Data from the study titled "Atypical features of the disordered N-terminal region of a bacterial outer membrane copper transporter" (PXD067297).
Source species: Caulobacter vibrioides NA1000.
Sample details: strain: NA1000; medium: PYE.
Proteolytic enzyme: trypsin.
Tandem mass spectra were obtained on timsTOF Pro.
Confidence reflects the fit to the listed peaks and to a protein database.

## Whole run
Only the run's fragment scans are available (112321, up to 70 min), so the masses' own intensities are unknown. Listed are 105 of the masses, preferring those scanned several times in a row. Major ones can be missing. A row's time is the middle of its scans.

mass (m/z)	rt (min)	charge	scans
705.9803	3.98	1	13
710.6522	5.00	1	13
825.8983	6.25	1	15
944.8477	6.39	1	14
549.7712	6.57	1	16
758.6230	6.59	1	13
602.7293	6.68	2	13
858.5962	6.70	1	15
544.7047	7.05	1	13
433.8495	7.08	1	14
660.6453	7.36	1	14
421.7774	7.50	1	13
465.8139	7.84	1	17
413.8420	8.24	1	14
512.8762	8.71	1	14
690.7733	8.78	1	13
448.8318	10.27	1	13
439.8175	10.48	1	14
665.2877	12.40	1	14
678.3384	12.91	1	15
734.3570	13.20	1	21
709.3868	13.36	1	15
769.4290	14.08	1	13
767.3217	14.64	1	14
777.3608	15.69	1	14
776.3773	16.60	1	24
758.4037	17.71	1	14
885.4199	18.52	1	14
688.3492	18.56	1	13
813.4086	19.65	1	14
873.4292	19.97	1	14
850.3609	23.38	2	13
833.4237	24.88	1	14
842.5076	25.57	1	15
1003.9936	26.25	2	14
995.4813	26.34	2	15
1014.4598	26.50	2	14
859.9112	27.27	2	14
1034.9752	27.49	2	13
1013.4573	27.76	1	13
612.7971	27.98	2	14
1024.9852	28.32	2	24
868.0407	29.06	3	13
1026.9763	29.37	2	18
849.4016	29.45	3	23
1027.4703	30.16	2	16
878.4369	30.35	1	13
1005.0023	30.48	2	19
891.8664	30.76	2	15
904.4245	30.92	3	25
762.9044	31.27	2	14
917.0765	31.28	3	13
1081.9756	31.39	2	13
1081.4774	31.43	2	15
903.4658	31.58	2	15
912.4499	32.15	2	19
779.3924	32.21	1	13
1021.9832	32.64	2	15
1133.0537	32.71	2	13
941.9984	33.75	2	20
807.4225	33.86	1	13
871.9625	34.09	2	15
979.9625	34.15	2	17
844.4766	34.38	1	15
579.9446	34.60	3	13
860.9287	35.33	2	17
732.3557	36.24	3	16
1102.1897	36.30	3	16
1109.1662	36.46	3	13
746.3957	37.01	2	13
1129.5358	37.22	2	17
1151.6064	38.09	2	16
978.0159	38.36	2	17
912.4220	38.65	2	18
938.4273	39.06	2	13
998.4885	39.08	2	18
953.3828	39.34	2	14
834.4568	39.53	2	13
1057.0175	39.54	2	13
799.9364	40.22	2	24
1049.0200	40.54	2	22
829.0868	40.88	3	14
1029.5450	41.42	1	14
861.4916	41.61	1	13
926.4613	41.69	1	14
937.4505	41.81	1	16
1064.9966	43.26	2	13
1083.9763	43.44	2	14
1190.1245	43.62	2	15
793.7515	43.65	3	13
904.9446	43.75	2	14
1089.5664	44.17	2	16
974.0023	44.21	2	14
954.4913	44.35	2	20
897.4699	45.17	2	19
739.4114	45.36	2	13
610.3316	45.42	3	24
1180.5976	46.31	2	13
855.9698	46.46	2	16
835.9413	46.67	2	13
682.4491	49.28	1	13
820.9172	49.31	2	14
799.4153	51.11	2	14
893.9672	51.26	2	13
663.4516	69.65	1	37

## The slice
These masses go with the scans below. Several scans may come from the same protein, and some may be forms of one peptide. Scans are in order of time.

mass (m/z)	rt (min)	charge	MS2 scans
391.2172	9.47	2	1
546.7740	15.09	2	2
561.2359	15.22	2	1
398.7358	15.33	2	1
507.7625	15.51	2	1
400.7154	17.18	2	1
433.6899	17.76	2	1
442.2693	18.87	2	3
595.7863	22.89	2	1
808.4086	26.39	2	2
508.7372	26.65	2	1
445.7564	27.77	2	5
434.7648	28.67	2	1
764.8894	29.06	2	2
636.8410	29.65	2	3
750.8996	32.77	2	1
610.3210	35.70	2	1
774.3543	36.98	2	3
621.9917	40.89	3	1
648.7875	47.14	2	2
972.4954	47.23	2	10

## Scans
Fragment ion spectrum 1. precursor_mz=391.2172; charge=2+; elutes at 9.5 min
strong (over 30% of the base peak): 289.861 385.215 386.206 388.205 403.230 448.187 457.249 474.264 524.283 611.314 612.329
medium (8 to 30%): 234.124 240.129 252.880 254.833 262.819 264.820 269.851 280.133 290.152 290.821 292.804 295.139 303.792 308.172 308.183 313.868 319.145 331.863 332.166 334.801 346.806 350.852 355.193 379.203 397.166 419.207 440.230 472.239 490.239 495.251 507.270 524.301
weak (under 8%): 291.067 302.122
Possible sequences:
1) GIHAQQK - 90%
Labelled peaks: 474.26 is y_4, 403.23 is y_3, 457.25 is y_4-17, 386.21 is y_3-17, 611.31 is y_5, 385.22 is y_3-18, 308.17 is b_3, 379.20 is b_4, 490.24 is b_5-17, 507.27 is b_5

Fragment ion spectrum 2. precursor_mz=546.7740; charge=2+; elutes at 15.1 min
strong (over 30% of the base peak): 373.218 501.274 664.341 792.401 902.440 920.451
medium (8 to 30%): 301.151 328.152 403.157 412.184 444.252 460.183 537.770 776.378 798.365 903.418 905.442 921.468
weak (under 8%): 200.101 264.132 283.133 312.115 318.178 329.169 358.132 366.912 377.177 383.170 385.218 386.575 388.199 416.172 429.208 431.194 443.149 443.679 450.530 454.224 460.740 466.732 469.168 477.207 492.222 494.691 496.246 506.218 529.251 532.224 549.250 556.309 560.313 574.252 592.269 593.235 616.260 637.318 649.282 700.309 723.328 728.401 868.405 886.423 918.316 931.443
Possible sequences:
1) TAQQYGAPTR - 99%
Labelled peaks: 664.34 is y_6, 501.27 is y_5, 902.44 is y_8-18, 792.40 is y_7, 920.45 is y_8, 373.22 is y_3, 301.15 is b_3, 444.25 is y_4, 903.42 is y_8-17, 412.18 is b_4-17, 537.77 is precursor-18^2, 592.27 is b_5, 429.21 is b_4, 460.74 is y_8^2, 649.28 is b_6, 496.25 is y_9^2, 200.10 is internal-AQ, 574.25 is b_5-18, 477.21 is internal-QQYG

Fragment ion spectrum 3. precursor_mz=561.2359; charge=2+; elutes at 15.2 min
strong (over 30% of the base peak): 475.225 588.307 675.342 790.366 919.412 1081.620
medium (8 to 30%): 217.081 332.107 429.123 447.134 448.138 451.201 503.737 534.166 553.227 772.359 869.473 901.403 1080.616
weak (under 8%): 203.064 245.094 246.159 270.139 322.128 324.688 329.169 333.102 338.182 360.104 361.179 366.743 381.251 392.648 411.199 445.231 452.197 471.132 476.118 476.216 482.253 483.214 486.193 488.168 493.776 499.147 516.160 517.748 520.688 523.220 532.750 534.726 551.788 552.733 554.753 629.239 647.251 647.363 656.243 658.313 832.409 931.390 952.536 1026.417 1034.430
Possible sequences:
1) SDEDSLNDAR - 99%
Labelled peaks: 790.37 is y_7, 675.34 is y_6, 475.23 is y_4, 588.31 is y_5, 919.41 is y_8, 772.36 is y_7-18, 901.40 is y_8-18, 429.12 is b_4-18, 447.13 is b_4, 332.11 is b_3, 534.17 is b_5, 451.20 is y_8-18^2, 361.18 is y_3, 647.25 is b_6, 329.17 is y_6-18^2, 1034.43 is y_9, 516.16 is b_5-18, 246.16 is y_2, 629.24 is b_6-18, 360.10 is internal-DED, 203.06 is b_2, 658.31 is y_6-17

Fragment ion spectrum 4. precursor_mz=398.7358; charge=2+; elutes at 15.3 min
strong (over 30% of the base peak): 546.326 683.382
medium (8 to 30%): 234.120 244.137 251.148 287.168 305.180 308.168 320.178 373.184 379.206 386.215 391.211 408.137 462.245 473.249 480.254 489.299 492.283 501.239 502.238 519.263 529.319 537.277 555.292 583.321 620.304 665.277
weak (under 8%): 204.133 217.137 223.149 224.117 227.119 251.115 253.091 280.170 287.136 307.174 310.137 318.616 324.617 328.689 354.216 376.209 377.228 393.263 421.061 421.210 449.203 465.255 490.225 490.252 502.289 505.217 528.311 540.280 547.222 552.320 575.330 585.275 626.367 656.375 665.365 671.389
Possible sequences:
1) IHGLATGK - 98%
Labelled peaks: 683.38 is y_7, 546.33 is y_6, 308.17 is b_3, 379.21 is internal-HGLA, 305.18 is y_3, 251.15 is b_2, 489.30 is y_5, 287.17 is y_3-18, 528.31 is y_6-18, 575.33 is b_6-18, 665.37 is y_7-18, 204.13 is y_2

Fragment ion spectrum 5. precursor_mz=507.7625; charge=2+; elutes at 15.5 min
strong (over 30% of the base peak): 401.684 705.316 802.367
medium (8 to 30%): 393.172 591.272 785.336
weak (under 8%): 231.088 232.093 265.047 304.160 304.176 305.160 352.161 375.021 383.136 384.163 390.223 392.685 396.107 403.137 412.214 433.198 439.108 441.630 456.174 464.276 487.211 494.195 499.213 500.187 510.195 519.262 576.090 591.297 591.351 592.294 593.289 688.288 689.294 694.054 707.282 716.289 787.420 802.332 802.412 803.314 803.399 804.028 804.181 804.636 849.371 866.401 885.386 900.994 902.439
Possible sequences:
1) IVPNSAEER - 99%
Labelled peaks: 802.37 is y_7, 705.32 is y_6, 401.68 is y_7^2, 591.27 is y_5, 785.34 is y_7-17, 393.17 is y_7-17^2, 688.29 is y_6-17, 304.16 is y_2, 392.69 is y_7-18^2, 499.21 is internal-PNSAE, 433.20 is y_3, 487.21 is y_4-17

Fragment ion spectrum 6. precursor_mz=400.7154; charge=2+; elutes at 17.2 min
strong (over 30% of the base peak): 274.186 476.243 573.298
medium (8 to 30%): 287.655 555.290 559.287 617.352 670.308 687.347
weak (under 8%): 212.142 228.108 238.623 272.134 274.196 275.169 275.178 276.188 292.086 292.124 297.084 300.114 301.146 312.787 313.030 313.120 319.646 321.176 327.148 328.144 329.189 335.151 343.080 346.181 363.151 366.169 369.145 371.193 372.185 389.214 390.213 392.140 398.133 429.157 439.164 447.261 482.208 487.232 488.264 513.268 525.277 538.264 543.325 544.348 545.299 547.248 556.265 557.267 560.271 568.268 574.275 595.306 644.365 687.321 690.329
Possible sequences:
1) INPSDVR - 99%
Labelled peaks: 573.30 is y_5, 274.19 is y_2, 476.24 is y_4, 687.35 is y_6, 670.31 is y_6-17, 555.29 is y_5-18, 372.19 is y_3-17, 389.21 is y_3, 238.62 is y_4^2, 556.27 is y_5-17

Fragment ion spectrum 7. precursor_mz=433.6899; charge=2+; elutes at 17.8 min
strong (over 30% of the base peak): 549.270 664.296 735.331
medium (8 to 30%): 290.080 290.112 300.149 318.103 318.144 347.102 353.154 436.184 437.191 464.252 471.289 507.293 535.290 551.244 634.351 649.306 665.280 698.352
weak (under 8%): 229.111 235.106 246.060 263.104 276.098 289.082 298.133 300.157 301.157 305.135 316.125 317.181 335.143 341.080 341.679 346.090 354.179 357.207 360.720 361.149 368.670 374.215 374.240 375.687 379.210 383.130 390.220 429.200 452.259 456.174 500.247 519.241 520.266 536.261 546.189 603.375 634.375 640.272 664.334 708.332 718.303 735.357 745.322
Possible sequences:
1) MADLC[Carbamidomethyl]EK - 95%
Labelled peaks: 735.33 is y_6, 549.27 is y_4, 664.30 is y_5, 436.18 is y_3, 290.11 is a_3, 718.30 is y_6-17, 300.16 is internal-ADL

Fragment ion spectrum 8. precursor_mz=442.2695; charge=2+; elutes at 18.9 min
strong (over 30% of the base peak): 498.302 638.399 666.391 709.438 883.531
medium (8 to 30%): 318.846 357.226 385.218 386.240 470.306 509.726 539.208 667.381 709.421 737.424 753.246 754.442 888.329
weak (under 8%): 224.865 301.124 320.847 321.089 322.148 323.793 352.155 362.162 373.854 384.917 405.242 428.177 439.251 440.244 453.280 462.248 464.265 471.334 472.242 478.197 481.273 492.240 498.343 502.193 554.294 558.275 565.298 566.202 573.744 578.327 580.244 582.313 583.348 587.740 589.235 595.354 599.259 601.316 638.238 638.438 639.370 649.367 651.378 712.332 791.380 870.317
Possible sequences:
1) RVEIPAAK - 95%
Labelled peaks: 498.30 is b_4, 883.53 is precursor, 666.39 is b_6, 638.40 is a_6, 709.44 is a_7, 385.22 is b_3, 709.42 is y_7-18, 737.42 is b_7, 470.31 is a_4, 357.23 is a_3, 386.24 is y_4, 481.27 is b_4-17, 439.25 is internal-VEIP, 649.37 is b_6-17, 578.33 is b_5-17, 595.35 is b_5

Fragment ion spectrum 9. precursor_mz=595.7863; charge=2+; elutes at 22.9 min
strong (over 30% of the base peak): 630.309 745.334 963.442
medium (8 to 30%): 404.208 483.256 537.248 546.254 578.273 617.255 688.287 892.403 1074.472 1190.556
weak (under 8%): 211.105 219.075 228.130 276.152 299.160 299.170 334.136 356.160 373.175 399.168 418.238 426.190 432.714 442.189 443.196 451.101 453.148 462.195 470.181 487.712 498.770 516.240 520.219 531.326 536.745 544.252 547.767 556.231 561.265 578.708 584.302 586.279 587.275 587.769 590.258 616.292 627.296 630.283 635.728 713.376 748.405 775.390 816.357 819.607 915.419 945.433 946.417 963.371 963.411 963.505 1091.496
Possible sequences:
1) VQAFDPEGAKE - 99%
Labelled peaks: 963.44 is y_9, 630.31 is y_6, 745.33 is y_7, 892.40 is y_8, 537.25 is y_10-18^2, 1074.47 is y_10-17, 404.21 is y_4, 483.26 is internal-PEGAK, 546.25 is y_10^2, 587.28 is precursor-17^2, 228.13 is b_2, 462.20 is internal-QAFD, 211.11 is b_2-17, 299.17 is b_3, 1091.50 is y_10, 334.14 is internal-AFD, 276.15 is y_2, 561.27 is b_5, 373.18 is y_7^2, 945.43 is y_9-18, 915.42 is b_9, 946.42 is y_9-17

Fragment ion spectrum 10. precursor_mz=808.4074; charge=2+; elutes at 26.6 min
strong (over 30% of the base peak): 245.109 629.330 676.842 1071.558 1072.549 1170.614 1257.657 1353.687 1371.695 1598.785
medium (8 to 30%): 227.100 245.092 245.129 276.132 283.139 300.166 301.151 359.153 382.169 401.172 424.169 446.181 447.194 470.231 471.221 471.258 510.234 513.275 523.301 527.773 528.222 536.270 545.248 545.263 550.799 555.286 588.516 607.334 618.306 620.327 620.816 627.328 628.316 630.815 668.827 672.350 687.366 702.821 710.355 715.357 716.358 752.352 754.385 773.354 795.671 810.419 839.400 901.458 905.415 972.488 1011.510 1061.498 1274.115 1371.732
Possible sequences:
1) KTNPNAQFAVVSNPE - 99%
Labelled peaks: 1170.61 is b_11, 245.11 is y_2, 1371.70 is b_13, 1353.69 is b_13-18, 1257.66 is b_12, 629.33 is b_12^2, 1071.56 is b_10, 972.49 is b_9, 545.26 is y_5, 359.15 is y_3, 754.39 is b_7, 528.22 is y_5-17, 901.46 is b_8, 620.33 is b_12-18^2, 301.15 is internal-VSN, 227.10 is y_2-18, 555.29 is b_5, 446.18 is y_4, 620.82 is b_12-17^2, 283.14 is internal-PNA, 527.77 is b_10-17^2, 715.36 is y_7, 276.13 is internal-QF

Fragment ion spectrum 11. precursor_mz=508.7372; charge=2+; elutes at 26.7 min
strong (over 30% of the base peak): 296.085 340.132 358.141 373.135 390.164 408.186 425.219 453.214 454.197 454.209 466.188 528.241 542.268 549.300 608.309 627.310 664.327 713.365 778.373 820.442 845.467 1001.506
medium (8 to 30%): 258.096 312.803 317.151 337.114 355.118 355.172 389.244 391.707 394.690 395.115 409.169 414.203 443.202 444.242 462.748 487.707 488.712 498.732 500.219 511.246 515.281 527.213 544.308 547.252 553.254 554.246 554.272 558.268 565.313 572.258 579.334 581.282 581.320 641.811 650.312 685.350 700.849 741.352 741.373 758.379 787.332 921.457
Possible sequences:
1) EPMIGVNQE - 95%
Labelled peaks: 627.31 is b_6, 528.24 is b_5, 358.14 is b_3, 373.14 is y_3-17, 453.21 is b_4-18, 340.13 is b_3-18, 390.16 is y_3, 741.35 is b_7, 500.22 is precursor-17^2

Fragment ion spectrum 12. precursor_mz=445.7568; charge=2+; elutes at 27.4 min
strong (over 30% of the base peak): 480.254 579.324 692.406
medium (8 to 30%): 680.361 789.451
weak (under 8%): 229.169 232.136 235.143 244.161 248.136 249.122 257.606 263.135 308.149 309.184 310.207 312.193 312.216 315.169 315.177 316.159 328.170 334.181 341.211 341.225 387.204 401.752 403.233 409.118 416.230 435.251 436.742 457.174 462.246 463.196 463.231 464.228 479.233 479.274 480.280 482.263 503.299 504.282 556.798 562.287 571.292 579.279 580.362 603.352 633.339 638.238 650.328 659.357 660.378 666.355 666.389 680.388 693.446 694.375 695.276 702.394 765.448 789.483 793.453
Possible sequences:
1) TPIVFTGR - 99%
Labelled peaks: 579.32 is y_5, 480.25 is y_4, 692.41 is y_6, 789.45 is y_7, 316.16 is y_3-17, 463.23 is y_4-17, 462.25 is y_4-18, 312.19 is b_3, 232.14 is y_2, 249.12 is internal-FT, 315.18 is y_3-18

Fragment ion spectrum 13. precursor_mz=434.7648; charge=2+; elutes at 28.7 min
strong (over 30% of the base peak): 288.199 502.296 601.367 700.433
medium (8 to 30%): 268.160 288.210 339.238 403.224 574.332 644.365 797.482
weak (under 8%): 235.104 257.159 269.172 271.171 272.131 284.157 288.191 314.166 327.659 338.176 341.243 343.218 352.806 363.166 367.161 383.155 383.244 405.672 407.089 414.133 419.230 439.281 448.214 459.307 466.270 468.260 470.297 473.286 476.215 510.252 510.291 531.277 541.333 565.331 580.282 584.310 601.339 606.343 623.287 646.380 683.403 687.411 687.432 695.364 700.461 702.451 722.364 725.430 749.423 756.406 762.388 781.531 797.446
Possible sequences:
1) APVVVDLR - 99%
Labelled peaks: 700.43 is y_6, 601.37 is y_5, 502.30 is y_4, 288.20 is y_2, 797.48 is y_7, 403.22 is y_3, 268.16 is b_3, 510.29 is internal-PVVVD, 271.17 is y_2-17, 314.17 is internal-VVD, 683.40 is y_6-17

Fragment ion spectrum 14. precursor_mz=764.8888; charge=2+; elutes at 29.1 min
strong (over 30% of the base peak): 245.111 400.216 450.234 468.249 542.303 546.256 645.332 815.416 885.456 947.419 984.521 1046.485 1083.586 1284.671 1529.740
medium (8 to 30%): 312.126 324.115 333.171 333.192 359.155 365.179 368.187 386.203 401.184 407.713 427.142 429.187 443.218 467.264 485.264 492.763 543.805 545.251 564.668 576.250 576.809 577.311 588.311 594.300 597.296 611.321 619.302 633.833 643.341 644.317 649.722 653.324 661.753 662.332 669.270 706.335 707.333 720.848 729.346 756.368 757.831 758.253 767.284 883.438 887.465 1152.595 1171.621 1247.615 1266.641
Possible sequences:
1) VRPDAQFAVVSNPE - 99%
Labelled peaks: 984.52 is b_9, 245.11 is y_2, 1284.67 is b_12, 1083.59 is b_10, 468.25 is b_4, 400.22 is internal-VVSN, 885.46 is b_8, 542.30 is b_10^2, 644.32 is y_6, 1152.60 is b_11-18, 1266.64 is b_12-18, 756.37 is precursor-17^2, 359.16 is y_3, 545.25 is y_5, 577.31 is b_11-17^2, 633.83 is b_12-18^2, 576.81 is b_11-18^2, 407.71 is b_7^2, 492.76 is b_9^2, 706.34 is y_13-18^2

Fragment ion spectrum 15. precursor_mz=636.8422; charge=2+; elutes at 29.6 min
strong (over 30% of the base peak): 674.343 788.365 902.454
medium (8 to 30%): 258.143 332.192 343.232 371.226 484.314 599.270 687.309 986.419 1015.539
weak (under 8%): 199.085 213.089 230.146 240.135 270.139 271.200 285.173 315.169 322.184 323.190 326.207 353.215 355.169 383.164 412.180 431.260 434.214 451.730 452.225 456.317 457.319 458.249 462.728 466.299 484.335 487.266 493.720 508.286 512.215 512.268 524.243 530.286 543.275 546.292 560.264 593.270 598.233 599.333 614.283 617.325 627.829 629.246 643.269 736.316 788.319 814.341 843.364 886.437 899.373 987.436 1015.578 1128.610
Possible sequences:
1) GSILIDGADVNAK - 99%
Labelled peaks: 902.45 is y_9, 674.34 is y_7, 1015.54 is y_10, 371.23 is b_4, 258.14 is b_3, 484.31 is b_5, 343.23 is a_4, 332.19 is y_3, 240.14 is b_3-18, 546.29 is y_5, 466.30 is b_5-18, 627.83 is precursor-18^2, 617.33 is y_6, 431.26 is y_4, 230.15 is a_3, 599.33 is b_6, 353.22 is b_4-18, 456.32 is a_5, 1128.61 is y_11, 315.17 is y_3-17, 451.73 is y_9^2

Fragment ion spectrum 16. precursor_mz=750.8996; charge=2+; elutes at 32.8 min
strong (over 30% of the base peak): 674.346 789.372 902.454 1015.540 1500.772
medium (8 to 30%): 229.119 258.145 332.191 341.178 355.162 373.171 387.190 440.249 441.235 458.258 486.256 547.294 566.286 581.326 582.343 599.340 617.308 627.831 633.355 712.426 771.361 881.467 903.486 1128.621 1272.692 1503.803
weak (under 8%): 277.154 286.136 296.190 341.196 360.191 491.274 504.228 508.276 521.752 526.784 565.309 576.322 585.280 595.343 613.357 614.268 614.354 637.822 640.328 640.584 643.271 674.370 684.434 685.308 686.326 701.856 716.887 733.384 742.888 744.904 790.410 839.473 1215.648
Against scan 15, the neutral mass is about 228.11 Da heavier. Recurring here: scan 15's y_3, y_7, y_9, y_10 and y_11. Moved by the same mass: scan 15's b_3 to 486.26 (b_5 here), b_4 to 599.34 (b_6 here), b_5 to 712.43 (b_7 here).
Possible sequences:
1) VEGSILIDGADVNAK - 99%
Labelled peaks: 1015.54 is y_10, 902.45 is y_9, 789.37 is y_8, 674.35 is y_7, 599.34 is b_6, 458.26 is a_5, 486.26 is b_5, 1128.62 is y_11, 581.33 is b_6-18, 712.43 is b_7, 373.17 is b_4, 1272.69 is y_13, 229.12 is b_2, 387.19 is internal-EGSI, 332.19 is y_3, 258.15 is a_3, 627.83 is y_13-18^2, 771.36 is y_8-18, 355.16 is b_4-18, 286.14 is b_3, 508.28 is y_10^2, 1215.65 is y_12

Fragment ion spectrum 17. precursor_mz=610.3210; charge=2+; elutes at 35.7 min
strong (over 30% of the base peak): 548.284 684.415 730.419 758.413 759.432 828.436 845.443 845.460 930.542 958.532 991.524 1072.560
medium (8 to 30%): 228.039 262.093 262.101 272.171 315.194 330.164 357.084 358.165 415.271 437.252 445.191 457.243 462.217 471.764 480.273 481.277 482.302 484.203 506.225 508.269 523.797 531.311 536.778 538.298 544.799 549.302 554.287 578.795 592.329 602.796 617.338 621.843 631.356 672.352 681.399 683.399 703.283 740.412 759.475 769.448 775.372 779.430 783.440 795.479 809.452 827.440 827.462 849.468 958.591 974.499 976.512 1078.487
Possible sequences:
1) DLYRPLSLNE - 98%
Labelled peaks: 958.53 is b_8, 1072.56 is b_9, 548.28 is b_4, 845.46 is b_7, 991.52 is y_8, 730.42 is a_6, 758.41 is b_6, 828.44 is b_7-17, 827.44 is b_7-18, 262.10 is y_2, 445.19 is y_4-17, 358.17 is y_3-17, 462.22 is y_4, 672.35 is y_6, 740.41 is b_6-18, 974.50 is y_8-17

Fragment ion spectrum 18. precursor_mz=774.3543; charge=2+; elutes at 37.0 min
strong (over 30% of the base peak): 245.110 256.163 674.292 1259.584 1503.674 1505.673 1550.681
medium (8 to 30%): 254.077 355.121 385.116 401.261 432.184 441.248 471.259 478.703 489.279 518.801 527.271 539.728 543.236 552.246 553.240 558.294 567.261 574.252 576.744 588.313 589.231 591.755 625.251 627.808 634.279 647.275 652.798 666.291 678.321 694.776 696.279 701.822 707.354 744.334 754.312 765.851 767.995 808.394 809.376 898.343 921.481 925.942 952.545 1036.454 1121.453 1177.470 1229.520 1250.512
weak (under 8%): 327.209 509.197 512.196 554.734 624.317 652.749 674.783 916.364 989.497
Possible sequences: no confident match

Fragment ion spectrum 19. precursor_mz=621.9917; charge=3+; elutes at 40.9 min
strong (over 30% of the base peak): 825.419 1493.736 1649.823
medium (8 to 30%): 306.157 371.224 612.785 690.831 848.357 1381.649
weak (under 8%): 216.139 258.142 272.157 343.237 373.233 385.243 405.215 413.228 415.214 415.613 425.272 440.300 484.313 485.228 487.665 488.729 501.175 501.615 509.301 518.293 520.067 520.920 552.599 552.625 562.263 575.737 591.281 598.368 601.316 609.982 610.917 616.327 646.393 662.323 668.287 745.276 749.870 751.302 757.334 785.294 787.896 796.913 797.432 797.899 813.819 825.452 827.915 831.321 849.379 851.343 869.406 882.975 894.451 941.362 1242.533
Possible sequences:
1) TIGVLGVTFKPNTDDMR - 99%
Labelled peaks: 1649.82 is y_15, 1493.74 is y_13, 825.42 is y_15^2, 690.83 is y_12^2, 848.36 is y_7, 371.22 is b_4, 306.16 is y_2, 612.79 is y_10^2, 272.16 is b_3, 488.73 is y_8^2, 662.32 is y_11^2, 484.31 is b_5, 796.91 is y_14^2, 562.26 is y_9^2, 405.22 is internal-GVTF, 831.32 is y_7-17, 751.30 is y_6, 787.90 is y_14-18^2, 258.14 is internal-GVT

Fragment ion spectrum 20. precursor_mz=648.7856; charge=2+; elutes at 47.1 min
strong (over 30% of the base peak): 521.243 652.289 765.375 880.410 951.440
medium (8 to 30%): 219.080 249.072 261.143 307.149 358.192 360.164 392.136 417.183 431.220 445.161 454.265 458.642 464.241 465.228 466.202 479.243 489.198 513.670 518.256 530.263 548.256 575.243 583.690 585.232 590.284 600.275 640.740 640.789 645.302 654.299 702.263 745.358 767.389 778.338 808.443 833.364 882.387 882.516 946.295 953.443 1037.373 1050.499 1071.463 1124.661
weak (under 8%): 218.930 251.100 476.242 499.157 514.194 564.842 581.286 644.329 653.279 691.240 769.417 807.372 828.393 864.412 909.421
Possible sequences:
1) DMVADLMGSAMR - 99%
Labelled peaks: 951.44 is y_9, 880.41 is y_8, 652.29 is y_6, 521.24 is y_5, 765.38 is y_7, 1050.50 is y_10, 360.16 is y_3-17, 417.18 is b_4, 645.30 is b_6, 219.08 is a_2, 833.36 is b_8, 514.19 is b_5-18

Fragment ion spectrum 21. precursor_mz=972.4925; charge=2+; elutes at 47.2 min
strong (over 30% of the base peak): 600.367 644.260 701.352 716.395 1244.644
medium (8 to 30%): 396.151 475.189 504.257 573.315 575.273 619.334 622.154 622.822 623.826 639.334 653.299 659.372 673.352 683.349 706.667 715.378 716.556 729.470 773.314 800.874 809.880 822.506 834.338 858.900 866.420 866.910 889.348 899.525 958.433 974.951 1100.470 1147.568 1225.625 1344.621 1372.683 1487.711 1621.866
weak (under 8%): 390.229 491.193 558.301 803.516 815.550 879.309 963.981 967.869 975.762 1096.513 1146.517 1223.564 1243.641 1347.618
Possible sequences:
1) VILMDEPC[Carbamidomethyl]SALDPIATAK - 99%
Labelled peaks: 600.37 is y_6, 701.35 is b_6, 866.42 is y_16^2, 1487.71 is y_14, 800.87 is y_15-18^2, 809.88 is y_15^2, 1372.68 is y_13, 683.35 is b_6-18, 899.53 is y_9, 1344.62 is b_12, 958.43 is b_8, 1225.63 is y_12-18, 390.23 is y_4, 1243.64 is y_12, 963.98 is precursor-17^2

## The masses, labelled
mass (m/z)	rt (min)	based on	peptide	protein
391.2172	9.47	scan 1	GIHAQQK	CSN1S1 of Bos taurus, a contaminant
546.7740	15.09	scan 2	TAQQYGAPTR	UDP-glucose 6-dehydrogenase (A0A0H3C951)
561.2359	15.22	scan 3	SDEDSLNDAR	prfB
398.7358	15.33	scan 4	IHGLATGK	pstB
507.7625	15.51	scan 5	IVPNSAEER	CSN1S1 of Bos taurus, a contaminant
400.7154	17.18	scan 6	INPSDVR	prfB
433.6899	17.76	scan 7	MADLC[Carbamidomethyl]EK	UDP-glucose 6-dehydrogenase (A0A0H3C951)
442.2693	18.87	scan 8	RVEIPAAK	lovK
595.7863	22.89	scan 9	VQAFDPEGAKE	UDP-glucose 6-dehydrogenase (A0A0H3C951)
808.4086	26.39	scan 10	KTNPNAQFAVVSNPE	UDP-glucose 6-dehydrogenase (A0A0H3C951)
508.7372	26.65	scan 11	EPMIGVNQE	CSN1S1 of Bos taurus, a contaminant
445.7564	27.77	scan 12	TPIVFTGR	UDP-glucose 6-dehydrogenase (A0A0H3C951)
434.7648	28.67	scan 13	APVVVDLR	a variant or close relative of UDP-glucose 6-dehydrogenase (A0A0H3C951)
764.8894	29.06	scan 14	VRPDAQFAVVSNPE	a variant or close relative of UDP-glucose 6-dehydrogenase (A0A0H3C951)
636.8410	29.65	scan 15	GSILIDGADVNAK	pstB
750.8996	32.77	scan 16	VEGSILIDGADVNAK	pstB
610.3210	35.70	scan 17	DLYRPLSLNE	UDP-glucose 6-dehydrogenase (A0A0H3C951)
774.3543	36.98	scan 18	not assigned	-
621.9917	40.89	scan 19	TIGVLGVTFKPNTDDMR	UDP-glucose 6-dehydrogenase (A0A0H3C951)
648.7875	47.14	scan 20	DMVADLMGSAMR	lovK
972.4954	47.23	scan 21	VILMDEPC[Carbamidomethyl]SALDPIATAK	pstB

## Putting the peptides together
- Scans 1, 5 and 11: 3 peptides of Alpha-S1-casein (CSN1S1, P02662, Bos taurus), a common contaminant. These scans cover residues 126-134 and 141-156 of its 214 residues.
- Scans 2, 7, 9, 10, 12, 13, 14, 17 and 19: 9 peptides of UDP-glucose 6-dehydrogenase (CCNA_02464, A0A0H3C951) or of its close relatives.
- Scans 3 and 6: 2 peptides of Peptide chain release factor 2 (prfB, B8GWM3). These scans cover residues 86-95 and 229-235 of its 371 residues.
- Scans 4, 15, 16 and 21: 4 peptides of Phosphate import ATP-binding protein PstB (pstB, B8GYG4). These scans cover residues 84-98, 133-140 and 191-208 of its 274 residues.
- Scans 8 and 20: 2 peptides of Photosensory histidine protein kinase LovK (lovK, A0A0H3C379). These scans cover residues 243-254 and 265-272 of its 368 residues.